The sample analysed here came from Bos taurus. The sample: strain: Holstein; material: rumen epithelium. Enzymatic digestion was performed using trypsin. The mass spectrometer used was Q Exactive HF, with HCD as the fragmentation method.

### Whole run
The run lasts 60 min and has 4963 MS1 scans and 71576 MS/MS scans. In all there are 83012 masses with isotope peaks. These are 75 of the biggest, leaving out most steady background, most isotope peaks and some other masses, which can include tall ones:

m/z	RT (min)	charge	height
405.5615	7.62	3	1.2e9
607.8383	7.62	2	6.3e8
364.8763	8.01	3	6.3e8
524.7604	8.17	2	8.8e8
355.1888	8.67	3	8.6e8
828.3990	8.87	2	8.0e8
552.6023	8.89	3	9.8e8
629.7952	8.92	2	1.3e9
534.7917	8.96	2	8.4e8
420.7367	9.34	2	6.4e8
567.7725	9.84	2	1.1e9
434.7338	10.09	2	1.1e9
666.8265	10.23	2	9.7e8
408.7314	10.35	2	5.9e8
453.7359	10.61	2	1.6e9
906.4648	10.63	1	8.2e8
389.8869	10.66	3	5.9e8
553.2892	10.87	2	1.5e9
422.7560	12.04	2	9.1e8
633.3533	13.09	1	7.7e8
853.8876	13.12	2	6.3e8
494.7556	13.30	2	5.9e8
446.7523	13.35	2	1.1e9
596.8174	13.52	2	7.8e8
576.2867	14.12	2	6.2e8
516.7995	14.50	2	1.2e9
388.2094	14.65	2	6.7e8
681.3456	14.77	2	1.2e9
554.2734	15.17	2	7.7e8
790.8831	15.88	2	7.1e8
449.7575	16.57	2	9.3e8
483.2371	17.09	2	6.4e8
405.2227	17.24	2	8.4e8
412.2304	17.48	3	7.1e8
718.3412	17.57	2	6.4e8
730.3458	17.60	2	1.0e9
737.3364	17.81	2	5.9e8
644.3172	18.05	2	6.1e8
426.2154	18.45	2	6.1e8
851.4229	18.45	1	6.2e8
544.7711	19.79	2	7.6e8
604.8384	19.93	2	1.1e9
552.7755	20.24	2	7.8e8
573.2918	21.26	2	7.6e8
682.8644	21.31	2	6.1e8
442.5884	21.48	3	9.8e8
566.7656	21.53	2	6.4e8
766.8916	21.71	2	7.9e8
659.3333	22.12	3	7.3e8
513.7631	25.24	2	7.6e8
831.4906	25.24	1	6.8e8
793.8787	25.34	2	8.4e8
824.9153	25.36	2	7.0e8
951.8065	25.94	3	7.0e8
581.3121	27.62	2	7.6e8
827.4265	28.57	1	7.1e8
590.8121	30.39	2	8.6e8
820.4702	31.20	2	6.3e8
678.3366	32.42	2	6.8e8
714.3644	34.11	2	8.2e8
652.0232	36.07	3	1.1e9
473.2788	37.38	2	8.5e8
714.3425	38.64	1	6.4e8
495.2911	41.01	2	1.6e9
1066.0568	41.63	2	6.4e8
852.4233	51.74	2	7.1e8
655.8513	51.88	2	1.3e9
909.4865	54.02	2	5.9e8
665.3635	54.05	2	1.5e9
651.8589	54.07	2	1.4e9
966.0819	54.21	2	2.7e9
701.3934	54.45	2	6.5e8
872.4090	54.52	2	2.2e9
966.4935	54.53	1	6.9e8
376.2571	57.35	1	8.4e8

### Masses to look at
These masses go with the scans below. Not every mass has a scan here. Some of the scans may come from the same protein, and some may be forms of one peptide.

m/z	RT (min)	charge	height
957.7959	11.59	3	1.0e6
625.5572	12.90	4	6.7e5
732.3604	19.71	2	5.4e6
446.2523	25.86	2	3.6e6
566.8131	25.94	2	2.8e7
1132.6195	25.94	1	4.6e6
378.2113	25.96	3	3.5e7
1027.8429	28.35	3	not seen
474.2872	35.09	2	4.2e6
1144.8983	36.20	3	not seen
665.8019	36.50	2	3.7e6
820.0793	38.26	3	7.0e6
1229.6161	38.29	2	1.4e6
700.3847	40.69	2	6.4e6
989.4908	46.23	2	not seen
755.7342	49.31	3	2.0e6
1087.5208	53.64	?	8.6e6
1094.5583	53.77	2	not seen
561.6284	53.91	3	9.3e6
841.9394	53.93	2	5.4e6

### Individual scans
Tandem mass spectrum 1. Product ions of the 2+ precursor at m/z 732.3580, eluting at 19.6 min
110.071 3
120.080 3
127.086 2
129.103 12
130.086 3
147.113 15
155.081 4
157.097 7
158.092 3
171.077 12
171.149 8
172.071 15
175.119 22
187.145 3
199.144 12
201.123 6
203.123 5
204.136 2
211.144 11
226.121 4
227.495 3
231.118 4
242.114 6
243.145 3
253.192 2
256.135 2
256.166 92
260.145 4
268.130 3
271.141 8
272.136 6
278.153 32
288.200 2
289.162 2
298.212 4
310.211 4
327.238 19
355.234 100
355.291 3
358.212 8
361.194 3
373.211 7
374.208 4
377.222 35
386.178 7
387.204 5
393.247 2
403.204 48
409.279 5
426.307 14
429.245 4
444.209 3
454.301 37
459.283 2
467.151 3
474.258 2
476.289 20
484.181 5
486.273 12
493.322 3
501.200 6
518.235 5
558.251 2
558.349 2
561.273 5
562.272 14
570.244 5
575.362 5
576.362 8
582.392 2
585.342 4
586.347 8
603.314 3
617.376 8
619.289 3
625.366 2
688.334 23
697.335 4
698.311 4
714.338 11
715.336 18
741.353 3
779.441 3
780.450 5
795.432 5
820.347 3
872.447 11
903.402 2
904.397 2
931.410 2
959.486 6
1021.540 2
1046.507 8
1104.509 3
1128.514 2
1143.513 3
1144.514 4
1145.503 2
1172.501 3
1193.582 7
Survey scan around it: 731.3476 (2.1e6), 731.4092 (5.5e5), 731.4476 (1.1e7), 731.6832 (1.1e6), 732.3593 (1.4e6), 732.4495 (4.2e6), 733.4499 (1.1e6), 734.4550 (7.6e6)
Fragment matches: 147.113 is y1+ +K, 358.212 is y3+ +PN, 603.314 is y6+ +SGT, 872.447 is y9+ +PTA, 959.486 is y10+ +S, 1046.507 is y11+ +S, 1193.582 is y12+ +F, 172.071 is b2+ +GN, 271.141 is b3+ +V, 129.103 is y1-H2O+, 130.086 is y1-NH3+, 931.410 is b10-NH3+, 243.145 is a3+, 120.080 is imm(F)
What it could be:
#1 GNVFSSPTASGTPNK	probable, 90%

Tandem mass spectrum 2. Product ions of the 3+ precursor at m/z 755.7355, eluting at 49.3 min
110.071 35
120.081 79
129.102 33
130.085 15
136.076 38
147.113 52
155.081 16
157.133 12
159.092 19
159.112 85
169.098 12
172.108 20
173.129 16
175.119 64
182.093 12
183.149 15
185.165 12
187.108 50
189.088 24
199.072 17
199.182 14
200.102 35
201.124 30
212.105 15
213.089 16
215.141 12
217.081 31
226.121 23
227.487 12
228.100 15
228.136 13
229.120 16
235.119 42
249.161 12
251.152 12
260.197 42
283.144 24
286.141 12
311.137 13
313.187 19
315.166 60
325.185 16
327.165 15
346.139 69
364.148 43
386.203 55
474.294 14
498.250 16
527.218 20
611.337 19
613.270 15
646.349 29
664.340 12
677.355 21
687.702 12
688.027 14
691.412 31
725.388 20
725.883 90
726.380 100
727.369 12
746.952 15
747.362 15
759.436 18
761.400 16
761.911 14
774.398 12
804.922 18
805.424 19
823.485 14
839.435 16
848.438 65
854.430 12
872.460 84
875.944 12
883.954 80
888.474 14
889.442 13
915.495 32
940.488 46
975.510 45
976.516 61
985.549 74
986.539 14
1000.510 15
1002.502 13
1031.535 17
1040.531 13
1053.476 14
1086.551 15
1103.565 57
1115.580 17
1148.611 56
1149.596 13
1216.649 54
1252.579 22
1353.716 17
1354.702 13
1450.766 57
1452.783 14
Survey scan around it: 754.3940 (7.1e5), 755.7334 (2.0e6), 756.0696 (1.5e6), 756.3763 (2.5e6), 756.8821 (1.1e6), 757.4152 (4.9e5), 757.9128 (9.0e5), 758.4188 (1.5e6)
Fragment matches: 175.119 is y1+ +R, 646.349 is y6+, 759.436 is y7+ +I, 888.474 is y8+ +E, 975.510 is y9+ +S, 1103.565 is y10+ +Q, 1216.649 is y11+ +L, 1353.716 is y12+ +H, 677.355 is y12++, 1450.766 is y13+ +P, 725.883 is y13++, 761.400 is y14++ +A, 804.922 is y15++ +S, 848.438 is y16++ +S, 883.954 is y17++ +A, 940.488 is y18++ +L, 187.108 is b2+ +SV, 315.166 is b3+ +Q, 386.203 is b4+ +A, 1086.551 is y10-NH3+, 839.435 is y16-H2O++, 169.098 is b2-H2O+, 726.380 is b8-H2O+, 727.369 is b8-NH3+, 1031.535 is b11-H2O+, 159.112 is a2+, 172.108 is internal QA-CO, 173.129 is internal IS-CO, 200.102 is internal QA, 201.124 is internal IS, 228.136 is internal VQ, 229.120 is internal LD, 235.119 is internal PH, 251.152 is internal HL, 313.187 is internal QAL, 110.071 is imm(H), 805.424 is y15++ M+1
What it could be:
#1 SVQALASSAPHLQSEISGVLDR	confident, 99%
Another precursor seems to contribute: DTFYIFNHVDIK, 2+, precursor 756.38. Ions: 147.113 is y1+, 217.081 is b2+, 260.197 is y2+, 364.148 is b3+, 474.294 is y4+, 725.388 is y6+, 872.460 is y7+, 985.549 is y8+, 1148.611 is y9+

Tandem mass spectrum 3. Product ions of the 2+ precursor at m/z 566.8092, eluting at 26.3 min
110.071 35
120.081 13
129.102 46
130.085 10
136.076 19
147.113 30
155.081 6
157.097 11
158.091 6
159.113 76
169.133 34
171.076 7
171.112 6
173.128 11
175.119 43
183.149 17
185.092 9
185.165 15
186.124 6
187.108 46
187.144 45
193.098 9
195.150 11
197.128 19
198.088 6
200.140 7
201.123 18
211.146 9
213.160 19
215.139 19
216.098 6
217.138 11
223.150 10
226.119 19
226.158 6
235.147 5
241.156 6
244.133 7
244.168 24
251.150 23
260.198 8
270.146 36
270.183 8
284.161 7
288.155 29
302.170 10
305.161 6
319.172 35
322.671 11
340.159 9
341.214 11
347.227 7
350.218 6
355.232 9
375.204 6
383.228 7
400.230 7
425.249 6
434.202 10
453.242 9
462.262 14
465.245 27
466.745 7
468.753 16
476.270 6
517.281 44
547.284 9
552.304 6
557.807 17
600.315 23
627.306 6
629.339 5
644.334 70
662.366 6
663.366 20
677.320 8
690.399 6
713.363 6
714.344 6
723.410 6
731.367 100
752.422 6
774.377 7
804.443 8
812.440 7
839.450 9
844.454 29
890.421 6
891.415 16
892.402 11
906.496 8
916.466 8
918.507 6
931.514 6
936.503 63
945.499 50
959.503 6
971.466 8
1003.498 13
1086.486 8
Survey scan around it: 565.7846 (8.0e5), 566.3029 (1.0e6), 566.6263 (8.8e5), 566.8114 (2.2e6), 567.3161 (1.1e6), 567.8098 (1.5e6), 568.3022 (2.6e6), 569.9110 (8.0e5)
Fragment matches: 175.119 is y1+ +R, 319.172 is y3+ +SG, 434.202 is y4+ +D, 547.284 is y5+ +L, 644.334 is y6+ +P, 322.671 is y6++, 731.367 is y7+ +S, 844.454 is y8+ +I, 945.499 is y9+ +T, 187.108 is b2+ +SV, 288.155 is b3+ +T, 158.091 is y1-NH3+, 627.306 is y6-NH3+, 713.363 is y7-H2O+, 714.344 is y7-NH3+, 270.146 is b3-H2O+, 383.228 is b4-H2O+, 159.113 is a2+, 284.161 is internal TIS-H2O, 302.170 is internal TIS
What it could be:
#1 SVTISPLDSGR at M+1	probable, 90%

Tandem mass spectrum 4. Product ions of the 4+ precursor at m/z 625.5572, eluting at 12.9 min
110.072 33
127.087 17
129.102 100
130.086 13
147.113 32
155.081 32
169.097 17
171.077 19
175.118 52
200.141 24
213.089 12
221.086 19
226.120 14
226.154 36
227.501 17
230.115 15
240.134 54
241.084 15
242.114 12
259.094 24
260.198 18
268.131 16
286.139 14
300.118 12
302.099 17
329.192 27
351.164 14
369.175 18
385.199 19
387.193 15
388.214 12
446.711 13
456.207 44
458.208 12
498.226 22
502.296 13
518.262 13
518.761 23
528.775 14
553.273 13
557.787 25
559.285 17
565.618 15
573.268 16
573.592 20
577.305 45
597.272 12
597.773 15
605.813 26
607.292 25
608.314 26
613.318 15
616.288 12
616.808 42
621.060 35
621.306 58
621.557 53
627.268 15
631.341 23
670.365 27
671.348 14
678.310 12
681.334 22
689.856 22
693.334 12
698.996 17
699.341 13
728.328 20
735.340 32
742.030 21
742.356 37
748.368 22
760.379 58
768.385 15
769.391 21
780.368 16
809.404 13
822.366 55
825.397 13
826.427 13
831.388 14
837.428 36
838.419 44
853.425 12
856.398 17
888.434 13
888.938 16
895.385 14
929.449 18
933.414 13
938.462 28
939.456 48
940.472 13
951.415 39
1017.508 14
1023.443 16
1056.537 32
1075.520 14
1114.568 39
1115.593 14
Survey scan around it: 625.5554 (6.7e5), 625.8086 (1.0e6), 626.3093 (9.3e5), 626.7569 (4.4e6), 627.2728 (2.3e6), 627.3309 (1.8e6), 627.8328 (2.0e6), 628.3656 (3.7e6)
Fragment matches: 147.113 is y1+ +K, 260.198 is y2+ +L, 502.296 is y4+ +NQ, 631.341 is y5+ +E, 760.379 is y6+ +E, 1017.508 is y9+ +GSI, 1114.568 is y10+ +P, 557.787 is y10++, 670.365 is y12++ +PK, 387.193 is b3+ +EKE, 693.334 is b11++, 129.102 is y1-H2O+, 130.086 is y1-NH3+, 613.318 is y5-H2O+, 240.134 is b2-H2O+, 369.175 is b3-H2O+, 498.226 is b4-H2O+, 627.268 is b5-H2O+, 621.060 is p-H2O++++, 621.306 is p-NH3++++, 242.114 is internal PGS, 621.557 is p-NH3++++ M+1
What it could be:
#1 EKEEEEEEKPKPGSIEENQLK	probable, 90%

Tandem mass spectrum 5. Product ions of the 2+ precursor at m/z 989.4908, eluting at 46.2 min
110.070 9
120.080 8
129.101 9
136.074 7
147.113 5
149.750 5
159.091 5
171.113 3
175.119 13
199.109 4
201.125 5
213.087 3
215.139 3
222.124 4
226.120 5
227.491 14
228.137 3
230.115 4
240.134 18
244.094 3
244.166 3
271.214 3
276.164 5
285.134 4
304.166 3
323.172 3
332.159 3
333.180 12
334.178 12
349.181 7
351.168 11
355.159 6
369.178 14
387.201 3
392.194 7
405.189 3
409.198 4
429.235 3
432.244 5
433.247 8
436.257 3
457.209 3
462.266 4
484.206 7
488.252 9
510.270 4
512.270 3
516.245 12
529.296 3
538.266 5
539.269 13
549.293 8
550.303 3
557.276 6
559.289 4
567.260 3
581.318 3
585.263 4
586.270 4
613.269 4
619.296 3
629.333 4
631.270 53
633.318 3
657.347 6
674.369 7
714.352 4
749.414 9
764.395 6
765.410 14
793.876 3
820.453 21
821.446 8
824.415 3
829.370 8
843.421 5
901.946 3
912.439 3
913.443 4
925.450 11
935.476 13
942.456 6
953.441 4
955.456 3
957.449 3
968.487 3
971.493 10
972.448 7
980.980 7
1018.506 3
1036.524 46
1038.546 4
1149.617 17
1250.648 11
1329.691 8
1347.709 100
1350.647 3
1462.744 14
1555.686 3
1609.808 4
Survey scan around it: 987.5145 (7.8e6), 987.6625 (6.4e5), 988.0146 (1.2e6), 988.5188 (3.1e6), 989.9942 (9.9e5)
Fragment matches: 175.119 is y1+ +R, 349.181 is y3+ +SS, 462.266 is y4+ +L, 549.293 is y5+ +S, 749.414 is y7+ +SL, 820.453 is y8+ +A, 935.476 is y9+ +D, 1036.524 is y10+ +T, 1149.617 is y11+ +I, 1250.648 is y12+ +T, 1347.709 is y13+ +P, 674.369 is y13++, 1462.744 is y14+ +D, 1609.808 is y15+ +F, 240.134 is b2+ +[Gln->pyro-Glu]-QK, 369.178 is b3+ +E, 516.245 is b4+ +F, 631.270 is b5+ +D, 829.370 is b7+ +PT, 942.456 is b8+ +I, 332.159 is y3-NH3+, 1018.506 is y10-H2O+, 1329.691 is y13-H2O+, 925.450 is y17-NH3++, 222.124 is b2-H2O+, 351.168 is b3-H2O+, 613.269 is b5-H2O+, 488.252 is a4+, 980.980 is p-NH3++, 171.113 is internal PT-CO, 199.109 is internal PT, 201.125 is internal SL, 213.087 is internal DP, 215.139 is internal TI, 120.080 is imm(F)
What it could be:
#1 [Gln->pyro-Glu]-QKEFDPTITDASLSLSSR	confident, 99%

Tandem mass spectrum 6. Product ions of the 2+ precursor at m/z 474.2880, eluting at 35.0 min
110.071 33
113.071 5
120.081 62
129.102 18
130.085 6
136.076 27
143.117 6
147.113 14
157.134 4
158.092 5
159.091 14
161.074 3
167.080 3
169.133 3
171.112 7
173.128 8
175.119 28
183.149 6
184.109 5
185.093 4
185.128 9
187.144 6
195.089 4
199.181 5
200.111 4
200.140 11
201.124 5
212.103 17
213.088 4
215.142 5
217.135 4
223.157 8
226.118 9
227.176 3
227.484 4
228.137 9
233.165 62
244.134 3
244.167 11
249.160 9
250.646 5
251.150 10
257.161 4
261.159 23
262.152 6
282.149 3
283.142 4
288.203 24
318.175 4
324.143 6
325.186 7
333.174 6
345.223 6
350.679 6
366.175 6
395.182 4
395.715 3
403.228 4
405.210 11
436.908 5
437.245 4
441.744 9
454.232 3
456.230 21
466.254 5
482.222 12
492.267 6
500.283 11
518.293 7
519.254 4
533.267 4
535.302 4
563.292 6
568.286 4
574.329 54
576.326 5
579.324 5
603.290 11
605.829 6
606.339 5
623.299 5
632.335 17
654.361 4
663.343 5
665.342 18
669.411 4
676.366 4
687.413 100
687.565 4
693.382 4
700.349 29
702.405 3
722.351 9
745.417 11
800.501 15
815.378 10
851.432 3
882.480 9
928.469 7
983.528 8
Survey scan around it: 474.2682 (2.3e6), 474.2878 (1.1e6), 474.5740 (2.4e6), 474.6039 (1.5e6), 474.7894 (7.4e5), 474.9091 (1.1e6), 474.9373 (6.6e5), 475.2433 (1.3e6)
Fragment matches: nothing assigned
What it could be: unknown
Some peaks fit a peptide that may have been co-isolated: LPNLTHLNLSGNK, 3+, precursor 474.27. Ions: 147.113 is y1+, 318.175 is y3+, 325.186 is b3+, 405.210 is y4+, 518.293 is y5+, 632.335 is y6+, 745.417 is y7+, 882.480 is y8+, 983.528 is y9+

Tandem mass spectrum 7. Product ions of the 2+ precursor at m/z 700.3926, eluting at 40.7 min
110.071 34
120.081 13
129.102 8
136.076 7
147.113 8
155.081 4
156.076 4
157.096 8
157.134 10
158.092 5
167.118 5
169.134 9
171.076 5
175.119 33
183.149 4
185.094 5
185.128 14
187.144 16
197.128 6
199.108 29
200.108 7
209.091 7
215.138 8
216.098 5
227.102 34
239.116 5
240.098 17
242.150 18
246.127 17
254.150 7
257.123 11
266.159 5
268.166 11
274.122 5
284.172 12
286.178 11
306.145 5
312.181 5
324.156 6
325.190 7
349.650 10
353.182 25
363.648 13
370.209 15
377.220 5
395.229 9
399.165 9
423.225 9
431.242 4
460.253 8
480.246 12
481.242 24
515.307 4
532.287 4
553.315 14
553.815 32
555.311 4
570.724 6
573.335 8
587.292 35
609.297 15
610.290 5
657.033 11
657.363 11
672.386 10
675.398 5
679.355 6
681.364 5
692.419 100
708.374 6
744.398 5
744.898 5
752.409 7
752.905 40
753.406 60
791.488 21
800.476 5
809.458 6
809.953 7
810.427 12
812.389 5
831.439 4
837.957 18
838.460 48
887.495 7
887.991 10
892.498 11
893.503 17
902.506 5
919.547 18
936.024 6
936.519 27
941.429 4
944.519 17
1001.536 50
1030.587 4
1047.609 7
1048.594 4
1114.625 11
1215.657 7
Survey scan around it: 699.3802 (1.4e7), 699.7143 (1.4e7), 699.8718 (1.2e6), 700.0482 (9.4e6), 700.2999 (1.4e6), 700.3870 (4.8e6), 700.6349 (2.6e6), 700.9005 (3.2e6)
Fragment matches: 175.119 is y1+ +R, 312.181 is y2+ +H, 692.419 is y6+, 791.488 is y7+ +V, 919.547 is y8+ +Q, 1030.587 is y9+ +Q[Ammonia-loss], 257.123 is b2+ +QQ, 370.209 is b3+ +L, 481.242 is b4+ +Q[Ammonia-loss], 609.297 is b5+ +Q, 708.374 is b6+ +V, 158.092 is y1-NH3+, 675.398 is y6-NH3+, 902.506 is y8-NH3+, 239.116 is b2-H2O+, 240.098 is b2-NH3+, 353.182 is b3-NH3+, 254.150 is internal VPG, 268.166 is internal PGL, 110.071 is imm(H)
What it could be:
#1 QQLQ[Ammonia-loss]QVPGLLHR	likely, 70%

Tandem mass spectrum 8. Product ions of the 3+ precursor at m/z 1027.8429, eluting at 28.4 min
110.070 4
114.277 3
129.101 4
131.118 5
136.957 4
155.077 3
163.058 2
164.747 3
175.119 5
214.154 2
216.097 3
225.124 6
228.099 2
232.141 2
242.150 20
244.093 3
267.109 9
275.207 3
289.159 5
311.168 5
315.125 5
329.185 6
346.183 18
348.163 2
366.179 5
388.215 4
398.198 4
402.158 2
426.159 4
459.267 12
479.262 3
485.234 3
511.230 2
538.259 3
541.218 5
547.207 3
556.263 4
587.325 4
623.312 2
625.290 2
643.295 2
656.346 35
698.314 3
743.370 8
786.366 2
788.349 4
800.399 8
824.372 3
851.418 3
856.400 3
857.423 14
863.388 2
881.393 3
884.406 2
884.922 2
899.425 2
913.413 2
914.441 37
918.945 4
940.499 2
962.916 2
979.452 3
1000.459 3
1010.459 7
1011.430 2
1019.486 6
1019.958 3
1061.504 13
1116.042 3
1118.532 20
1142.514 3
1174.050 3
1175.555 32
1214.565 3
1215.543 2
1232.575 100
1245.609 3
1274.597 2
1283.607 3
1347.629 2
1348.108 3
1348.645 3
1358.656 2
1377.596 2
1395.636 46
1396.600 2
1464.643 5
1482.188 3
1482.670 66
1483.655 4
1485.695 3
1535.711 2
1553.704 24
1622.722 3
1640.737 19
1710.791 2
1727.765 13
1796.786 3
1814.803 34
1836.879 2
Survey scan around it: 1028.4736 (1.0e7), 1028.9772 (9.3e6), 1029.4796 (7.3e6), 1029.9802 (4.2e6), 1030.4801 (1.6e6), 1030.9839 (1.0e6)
Fragment matches: 275.207 is y2+ +KK, 1348.645 is y11+, 1836.879 is y15+, 918.945 is y15++, 1116.042 is y19++, 1358.656 is y23++, 267.109 is b2+ +HE, 366.179 is b3+ +V, 479.262 is b4+ +L, 851.418 is b7+ +KEN[Deamidated], 1245.609 is b11+, 623.312 is b11++, 1347.629 is b23++, 129.101 is y1-H2O+, 348.163 is b3-H2O+, 1274.597 is b22-NH3++, 1395.636 is b24-NH3++, 110.070 is imm(H)
What it could be:
#1 HEVLKEN[Deamidated]GVTHPIDYHTTDYVDEIKK	possible, 60%

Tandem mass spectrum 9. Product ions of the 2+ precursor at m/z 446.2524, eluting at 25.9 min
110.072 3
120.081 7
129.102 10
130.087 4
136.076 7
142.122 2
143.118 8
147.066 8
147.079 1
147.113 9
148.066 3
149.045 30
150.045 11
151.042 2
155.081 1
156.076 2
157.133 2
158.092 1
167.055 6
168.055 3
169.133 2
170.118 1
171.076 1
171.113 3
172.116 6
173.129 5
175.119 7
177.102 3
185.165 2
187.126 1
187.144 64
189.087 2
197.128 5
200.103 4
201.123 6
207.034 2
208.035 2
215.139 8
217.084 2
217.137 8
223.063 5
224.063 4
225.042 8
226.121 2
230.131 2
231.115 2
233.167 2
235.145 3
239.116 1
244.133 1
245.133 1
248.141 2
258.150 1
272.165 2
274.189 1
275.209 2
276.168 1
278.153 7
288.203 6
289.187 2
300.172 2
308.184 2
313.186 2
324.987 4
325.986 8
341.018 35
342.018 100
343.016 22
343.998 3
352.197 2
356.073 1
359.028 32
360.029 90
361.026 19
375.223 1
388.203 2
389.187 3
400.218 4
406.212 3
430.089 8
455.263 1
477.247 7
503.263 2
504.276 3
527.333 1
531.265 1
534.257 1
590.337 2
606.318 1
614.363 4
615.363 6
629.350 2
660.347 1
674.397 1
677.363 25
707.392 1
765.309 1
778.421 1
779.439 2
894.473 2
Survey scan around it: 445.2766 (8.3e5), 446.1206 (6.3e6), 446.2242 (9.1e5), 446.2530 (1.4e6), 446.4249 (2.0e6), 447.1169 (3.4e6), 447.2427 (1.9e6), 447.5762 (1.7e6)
Fragment matches: 147.113 is y1+ +K, 278.153 is y2+ +M, 406.212 is y3+ +Q, 477.247 is y4+ +A, 590.337 is y5+ +L, 677.363 is y6+ +S, 215.139 is b2+ +TI, 129.102 is y1-H2O+, 130.087 is y1-NH3+, 388.203 is y3-H2O+, 389.187 is y3-NH3+, 197.128 is b2-H2O+, 187.144 is a2+
What it could be:
#1 TISLAQMK	confident, 99%

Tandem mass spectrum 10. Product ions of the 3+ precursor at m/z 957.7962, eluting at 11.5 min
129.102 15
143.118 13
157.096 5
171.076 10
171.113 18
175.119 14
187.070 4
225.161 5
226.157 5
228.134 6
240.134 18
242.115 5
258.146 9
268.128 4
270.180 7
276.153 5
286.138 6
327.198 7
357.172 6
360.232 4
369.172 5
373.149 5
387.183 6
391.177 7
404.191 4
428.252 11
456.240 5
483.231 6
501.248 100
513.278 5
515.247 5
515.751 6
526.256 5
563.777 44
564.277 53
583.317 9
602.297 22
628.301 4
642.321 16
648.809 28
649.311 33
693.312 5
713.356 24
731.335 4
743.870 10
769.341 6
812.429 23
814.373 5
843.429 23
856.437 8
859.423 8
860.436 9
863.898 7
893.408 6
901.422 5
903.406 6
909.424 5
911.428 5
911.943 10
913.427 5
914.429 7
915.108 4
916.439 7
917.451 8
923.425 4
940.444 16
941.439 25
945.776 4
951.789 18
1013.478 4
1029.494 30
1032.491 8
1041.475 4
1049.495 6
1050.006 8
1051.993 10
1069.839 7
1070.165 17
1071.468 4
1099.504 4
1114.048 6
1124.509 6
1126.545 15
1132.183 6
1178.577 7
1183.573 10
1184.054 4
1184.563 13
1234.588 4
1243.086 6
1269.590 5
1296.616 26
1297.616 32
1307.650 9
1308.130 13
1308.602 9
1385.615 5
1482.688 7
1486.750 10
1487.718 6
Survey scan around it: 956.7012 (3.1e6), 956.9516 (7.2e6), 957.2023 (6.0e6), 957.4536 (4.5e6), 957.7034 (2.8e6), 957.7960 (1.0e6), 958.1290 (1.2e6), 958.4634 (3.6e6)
Against scan 4, this peptide measures about 372.17 Da heavier. Recurring here: scan 4's b3+. Shifted by that mass, divided by the ion's charge: scan 4's y10+ to 1486.750 (y13+ here), y10++ to 743.870 (y13++ here), y12++ to 856.437 (y15++ here).
Fragment matches: 276.153 is y2+ +EK, 391.177 is y3+ +D, 1486.750 is y13+, 743.870 is y13++, 856.437 is y15++ +PK, 1114.048 is y19++, 1178.577 is y20++ +E, 1243.086 is y21++ +E, 258.146 is b2+ +EK, 387.183 is b3+ +E, 1385.615 is b11+, 693.312 is b11++, 1482.688 is b12+ +P, 129.102 is y1-H2O+, 1234.588 is y21-NH3++, 240.134 is b2-H2O+, 369.172 is b3-H2O+, 951.789 is p-H2O+++
What it could be:
#1 EKEEEEEEKPKPGSIEENQLKDEK	probable, 90%

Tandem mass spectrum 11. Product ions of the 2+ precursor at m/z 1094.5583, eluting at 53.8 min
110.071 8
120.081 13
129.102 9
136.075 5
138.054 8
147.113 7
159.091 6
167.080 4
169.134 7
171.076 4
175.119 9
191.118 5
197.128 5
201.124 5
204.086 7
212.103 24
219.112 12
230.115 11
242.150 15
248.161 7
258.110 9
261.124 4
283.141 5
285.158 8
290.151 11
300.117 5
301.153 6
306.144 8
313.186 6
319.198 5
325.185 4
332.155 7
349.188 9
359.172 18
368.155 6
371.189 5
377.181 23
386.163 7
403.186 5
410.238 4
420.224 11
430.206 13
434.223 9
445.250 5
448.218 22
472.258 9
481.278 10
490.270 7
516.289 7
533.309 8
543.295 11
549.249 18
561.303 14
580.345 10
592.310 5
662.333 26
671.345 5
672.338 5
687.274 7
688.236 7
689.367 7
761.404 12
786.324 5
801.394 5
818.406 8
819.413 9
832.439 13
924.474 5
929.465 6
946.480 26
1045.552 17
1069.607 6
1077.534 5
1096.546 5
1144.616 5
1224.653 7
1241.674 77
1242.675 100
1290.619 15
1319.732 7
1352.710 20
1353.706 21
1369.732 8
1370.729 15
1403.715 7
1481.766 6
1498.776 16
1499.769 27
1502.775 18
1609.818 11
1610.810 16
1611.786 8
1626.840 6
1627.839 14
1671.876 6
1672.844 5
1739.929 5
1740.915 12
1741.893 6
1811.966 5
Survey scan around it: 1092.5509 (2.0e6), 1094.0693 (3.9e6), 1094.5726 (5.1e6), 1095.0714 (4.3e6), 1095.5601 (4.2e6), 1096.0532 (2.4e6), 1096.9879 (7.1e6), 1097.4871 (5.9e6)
Fragment matches: 147.113 is y1+ +K, 248.161 is y2+ +T, 319.198 is y3+ +A, 434.223 is y4+ +D, 549.249 is y5+ +D, 662.333 is y6+ +I, 761.404 is y7+ +V, 832.439 is y8+ +A, 1045.552 is y10+ +VN, 1144.616 is y11+ +V, 1369.732 is y13+ +QP, 1498.776 is y14+ +E, 1626.840 is y15+ +Q, 1739.929 is y16+ +L, 230.115 is b3+ +ASA, 377.181 is b4+ +F, 448.218 is b5+ +A, 561.303 is b6+ +L, 689.367 is b7+ +Q, 818.406 is b8+ +E, 946.480 is b9+ +Q, 1241.674 is b12+ +PVV, 129.102 is y1-H2O+, 929.465 is y9-NH3+, 1224.653 is y12-NH3+, 1352.710 is y13-NH3+, 1481.766 is y14-NH3+, 1609.818 is y15-NH3+, 212.103 is b3-H2O+, 359.172 is b4-H2O+, 430.206 is b5-H2O+, 543.295 is b6-H2O+, 671.345 is b7-H2O+, 672.338 is b7-NH3+, 349.188 is a4+, 420.224 is a5+, 533.309 is a6+, 169.134 is internal PV-CO, 191.118 is internal AF-CO, 197.128 is internal PV, 219.112 is internal AF, 242.150 is internal LQ, 258.110 is internal QE, 285.158 is internal VNA, 290.151 is internal AFA, 306.144 is internal SAF, 313.186 is internal ALQ, 325.185 is internal QPV, 410.238 is internal PVVN, 481.278 is internal PVVNA, 580.345 is internal PVVNAV, 120.081 is imm(F), 819.413 is b8+ M+1, 1242.675 is b12+ M+1, 1353.706 is y13-NH3+ M+1, 1370.729 is y13+ M+1, 1499.769 is y14+ M+1, 1610.810 is y15-NH3+ M+1, 1627.839 is y15+ M+1
What it could be:
#1 ASAFALQEQPVVNAVIDDATK at M+1	possible, 45%
#2 ASAFALQEQ[Deamidated]PVVNAVIDDATK	possible, 40%

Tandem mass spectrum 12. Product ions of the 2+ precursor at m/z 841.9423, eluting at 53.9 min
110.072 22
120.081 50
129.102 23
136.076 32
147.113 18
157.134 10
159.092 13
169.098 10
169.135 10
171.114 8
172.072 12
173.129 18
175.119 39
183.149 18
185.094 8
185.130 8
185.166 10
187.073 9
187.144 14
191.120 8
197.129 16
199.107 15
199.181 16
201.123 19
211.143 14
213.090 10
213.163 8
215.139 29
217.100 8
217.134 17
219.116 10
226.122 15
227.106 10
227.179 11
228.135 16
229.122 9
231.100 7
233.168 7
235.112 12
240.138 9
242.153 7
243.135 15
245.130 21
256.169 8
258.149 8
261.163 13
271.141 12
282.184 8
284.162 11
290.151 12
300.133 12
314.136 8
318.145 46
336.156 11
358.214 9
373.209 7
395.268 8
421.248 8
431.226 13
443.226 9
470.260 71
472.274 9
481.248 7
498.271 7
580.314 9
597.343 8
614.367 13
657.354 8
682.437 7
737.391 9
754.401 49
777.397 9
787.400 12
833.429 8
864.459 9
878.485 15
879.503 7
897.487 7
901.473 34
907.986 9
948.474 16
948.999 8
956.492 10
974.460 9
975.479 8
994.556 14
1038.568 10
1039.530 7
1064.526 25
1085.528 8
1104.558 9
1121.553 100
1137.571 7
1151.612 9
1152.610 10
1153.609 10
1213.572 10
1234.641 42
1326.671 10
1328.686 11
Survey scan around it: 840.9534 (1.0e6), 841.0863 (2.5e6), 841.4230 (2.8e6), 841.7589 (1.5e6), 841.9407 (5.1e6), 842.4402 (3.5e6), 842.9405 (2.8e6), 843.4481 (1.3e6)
Fragment matches: 175.119 is y1+ +R, 443.226 is y3+ +MH, 657.354 is y5+ +TI, 754.401 is y6+ +P, 901.473 is y7+ +F, 1064.526 is y8+ +Y, 1121.553 is y9+ +G, 1234.641 is y10+ +L, 235.112 is b2+ +FS, 336.156 is b3+ +T, 217.100 is b2-H2O+, 318.145 is b3-H2O+, 431.226 is b4-H2O+, 833.429 is p-NH3++, 481.248 is internal LGYF, 110.072 is imm(H), 120.081 is imm(F), 136.076 is imm(Y)
What it could be:
#1 FSTLLGYFPTIMHR	confident, 99%

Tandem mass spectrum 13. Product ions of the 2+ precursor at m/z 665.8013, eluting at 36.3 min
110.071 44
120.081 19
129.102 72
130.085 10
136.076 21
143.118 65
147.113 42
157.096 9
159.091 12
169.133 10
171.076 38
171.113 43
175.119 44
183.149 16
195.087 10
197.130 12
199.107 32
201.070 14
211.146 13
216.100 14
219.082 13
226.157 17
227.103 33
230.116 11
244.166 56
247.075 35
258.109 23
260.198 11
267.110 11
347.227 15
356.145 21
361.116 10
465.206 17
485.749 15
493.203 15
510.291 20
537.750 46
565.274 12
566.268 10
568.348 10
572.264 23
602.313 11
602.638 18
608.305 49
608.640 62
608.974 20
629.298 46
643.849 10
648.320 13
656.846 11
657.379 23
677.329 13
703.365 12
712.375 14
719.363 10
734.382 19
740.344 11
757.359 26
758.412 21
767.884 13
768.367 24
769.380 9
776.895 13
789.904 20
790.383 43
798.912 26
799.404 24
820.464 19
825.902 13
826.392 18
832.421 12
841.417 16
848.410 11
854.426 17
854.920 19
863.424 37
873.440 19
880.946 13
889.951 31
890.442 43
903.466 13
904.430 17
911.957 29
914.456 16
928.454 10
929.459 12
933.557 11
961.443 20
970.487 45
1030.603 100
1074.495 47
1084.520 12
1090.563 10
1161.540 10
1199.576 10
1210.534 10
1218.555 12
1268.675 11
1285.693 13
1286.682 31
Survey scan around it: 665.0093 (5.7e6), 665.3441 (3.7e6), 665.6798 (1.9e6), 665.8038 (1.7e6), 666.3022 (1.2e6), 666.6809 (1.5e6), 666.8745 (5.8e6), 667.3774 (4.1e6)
Fragment matches: 147.113 is y1+ +K, 260.198 is y2+ +L, 347.227 is y3+ +S, 510.291 is y4+ +Y, 758.412 is y6+ +TF, 873.440 is y7+ +D, 970.487 is y8+ +P, 485.749 is y8++, 1084.520 is y9+ +N, 1199.576 is y10+ +D, 247.075 is b2+ +MD, 361.116 is b3+ +N, 129.102 is y1-H2O+, 130.085 is y1-NH3+, 219.082 is a2+, 120.081 is imm(F), 136.076 is imm(Y)
What it could be:
#1 MDNPDTFYSLK	probable, 90%

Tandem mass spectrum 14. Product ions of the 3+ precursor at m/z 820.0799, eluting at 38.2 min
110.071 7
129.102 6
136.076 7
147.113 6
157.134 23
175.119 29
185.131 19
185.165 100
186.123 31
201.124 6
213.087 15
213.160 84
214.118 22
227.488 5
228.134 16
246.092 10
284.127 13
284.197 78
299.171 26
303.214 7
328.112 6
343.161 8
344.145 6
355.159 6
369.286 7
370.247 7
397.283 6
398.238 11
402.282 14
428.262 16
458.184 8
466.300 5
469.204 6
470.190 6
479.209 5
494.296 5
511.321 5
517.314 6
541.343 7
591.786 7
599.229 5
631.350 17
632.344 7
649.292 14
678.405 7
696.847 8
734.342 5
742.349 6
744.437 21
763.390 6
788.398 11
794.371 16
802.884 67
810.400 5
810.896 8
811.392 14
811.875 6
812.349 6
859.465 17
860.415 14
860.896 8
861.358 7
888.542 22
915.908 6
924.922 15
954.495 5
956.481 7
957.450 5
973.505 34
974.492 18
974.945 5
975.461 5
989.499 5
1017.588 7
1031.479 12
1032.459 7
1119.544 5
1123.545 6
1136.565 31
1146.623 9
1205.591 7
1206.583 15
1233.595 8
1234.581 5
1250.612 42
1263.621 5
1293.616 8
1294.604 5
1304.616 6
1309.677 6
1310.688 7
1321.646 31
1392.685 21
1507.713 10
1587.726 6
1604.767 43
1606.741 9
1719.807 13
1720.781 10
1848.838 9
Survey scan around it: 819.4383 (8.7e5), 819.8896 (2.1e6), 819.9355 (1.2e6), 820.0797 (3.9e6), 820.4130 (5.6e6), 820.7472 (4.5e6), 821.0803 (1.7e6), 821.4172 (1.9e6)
Fragment matches: 175.119 is y1+ +R, 303.214 is y2+ +K, 402.282 is y3+ +V, 517.314 is y4+ +D, 631.350 is y5+ +N, 744.437 is y6+ +I, 859.465 is y7+ +D, 973.505 is y8+ +N, 1136.565 is y9+ +Y, 1250.612 is y10+ +N, 1321.646 is y11+ +A, 1392.685 is y12+ +A, 696.847 is y12++, 1507.713 is y13+ +D, 1604.767 is y14+ +P, 802.884 is y14++, 1719.807 is y15+ +D, 1848.838 is y16+ +E, 924.922 is y16++, 1031.479 is y18++ +NV, 1123.545 is y20++ +AI, 213.160 is b2+ +VI, 284.197 is b3+ +A, 397.283 is b4+ +I, 511.321 is b5+ +N, 956.481 is y8-NH3+, 1119.544 is y9-NH3+, 1233.595 is y10-NH3+, 1304.616 is y11-NH3+, 1587.726 is y14-NH3+, 794.371 is y14-NH3++, 915.908 is y16-H2O++, 494.296 is b5-NH3+, 185.165 is a2+, 369.286 is a4+, 186.123 is internal NV-CO, 213.087 is internal DP, 214.118 is internal NV, 228.134 is internal IN, 284.127 is internal PDA, 299.171 is internal AIN, 328.112 is internal DPD, 343.161 is internal NVE, 344.145 is internal VED, 355.159 is internal PDAA, 398.238 is internal AINV, 469.204 is internal PDAAN, 136.076 is imm(Y)
What it could be:
#1 VIAINVEDPDAANYNDINDVKR	confident, 99%

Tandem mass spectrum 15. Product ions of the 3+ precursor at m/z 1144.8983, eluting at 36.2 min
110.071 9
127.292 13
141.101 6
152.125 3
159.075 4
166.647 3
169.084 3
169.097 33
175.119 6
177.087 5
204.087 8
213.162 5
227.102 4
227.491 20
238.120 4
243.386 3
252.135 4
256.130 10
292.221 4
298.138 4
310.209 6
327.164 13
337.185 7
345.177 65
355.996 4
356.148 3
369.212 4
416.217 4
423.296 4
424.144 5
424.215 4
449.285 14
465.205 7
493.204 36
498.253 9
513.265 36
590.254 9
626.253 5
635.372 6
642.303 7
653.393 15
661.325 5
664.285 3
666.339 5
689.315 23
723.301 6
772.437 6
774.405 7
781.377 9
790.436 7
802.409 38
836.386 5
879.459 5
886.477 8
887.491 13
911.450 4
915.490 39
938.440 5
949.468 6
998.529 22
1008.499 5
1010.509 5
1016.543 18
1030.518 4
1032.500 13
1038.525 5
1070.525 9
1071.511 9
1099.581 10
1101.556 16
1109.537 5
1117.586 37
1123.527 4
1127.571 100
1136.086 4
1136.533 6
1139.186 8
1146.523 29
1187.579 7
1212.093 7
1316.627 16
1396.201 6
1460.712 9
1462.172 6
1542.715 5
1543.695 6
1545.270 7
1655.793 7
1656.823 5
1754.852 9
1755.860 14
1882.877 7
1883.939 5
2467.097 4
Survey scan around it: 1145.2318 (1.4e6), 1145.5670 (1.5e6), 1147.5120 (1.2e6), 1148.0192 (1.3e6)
Fragment matches: 177.087 is y2+ +SA, 345.177 is y4+ +PA, 416.217 is y5+ +A, 513.265 is y6+ +P, 642.303 is y7+ +E, 1010.509 is y11+, 213.162 is b2+ +VL, 449.285 is b4+ +VH, 886.477 is b8+, 1187.579 is b11+ +GED, 1316.627 is b12+ +E, 1542.715 is b14+ +PE, 1655.793 is b15+ +L, 1754.852 is b16+ +V, 1070.525 is b19++ +QKE, 1212.093 is b22++ +PGE, 1396.201 is b26++, 1460.712 is b27++ +E, 159.075 is y2-H2O+, 327.164 is y4-H2O+, 238.120 is internal PAS-H2O, 256.130 is internal PAS, 298.138 is internal EPA, 337.185 is internal PAPA, 356.148 is internal EPE, 369.212 is internal PTAV, 498.253 is internal PTAVE, 110.071 is imm(H), 1755.860 is b16+ M+1
What it could be:
#1 VLVHPPQDGEDEPELVQKEPGEPTAVEPAPASA	probable, 90%

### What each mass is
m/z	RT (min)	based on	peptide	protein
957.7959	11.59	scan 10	EKEEEEEEKPKPGSIEENQLKDEK	L-caldesmon (Q8HYY3)
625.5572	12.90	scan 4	EKEEEEEEKPKPGSIEENQLK	L-caldesmon (Q8HYY3)
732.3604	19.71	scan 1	GNVFSSPTASGTPNK	L-caldesmon (Q8HYY3)
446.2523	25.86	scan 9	TISLAQMK	MT-ND5
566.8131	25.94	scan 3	SVTISPLDSGR at M+1	-
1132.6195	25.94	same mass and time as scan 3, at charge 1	SVTISPLDSGR at M+1	-
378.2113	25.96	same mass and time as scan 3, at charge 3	SVTISPLDSGR at M+1	-
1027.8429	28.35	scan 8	HEVLKEN[Deamidated]GVTHPIDYHTTDYVDEIKK (uncertain)	VAT1, if the peptide is right
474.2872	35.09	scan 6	unknown	-
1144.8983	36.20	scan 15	VLVHPPQDGEDEPELVQKEPGEPTAVEPAPASA	CLPP
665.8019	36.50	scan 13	MDNPDTFYSLK	KNG1 (or a close relative)
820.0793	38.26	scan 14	VIAINVEDPDAANYNDINDVKR	PPA1
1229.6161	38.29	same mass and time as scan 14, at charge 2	VIAINVEDPDAANYNDINDVKR	PPA1
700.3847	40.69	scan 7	QQLQ[Ammonia-loss]QVPGLLHR (uncertain)	TTLL12, if the peptide is right
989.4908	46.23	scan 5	[Gln->pyro-Glu]-QKEFDPTITDASLSLSSR	L-caldesmon (Q8HYY3)
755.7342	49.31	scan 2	SVQALASSAPHLQSEISGVLDR	PROM2
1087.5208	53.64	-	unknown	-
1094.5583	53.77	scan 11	ASAFALQEQPVVNAVIDDATK at M+1 (uncertain)	DLST
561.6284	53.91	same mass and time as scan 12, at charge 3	FSTLLGYFPTIMHR	MT-ND5
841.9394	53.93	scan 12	FSTLLGYFPTIMHR	MT-ND5

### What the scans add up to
- Scans 1, 4, 5 and 10: 4 peptides of L-caldesmon (Q8HYY3). These scans cover residues 118-135, 189-212 and 461-475 of its 535 residues.
- Scans 9 and 12: 2 peptides of NADH-ubiquinone oxidoreductase chain 5 (MT-ND5, P03920). These scans cover residues 522-535 and 565-572 of its 606 residues.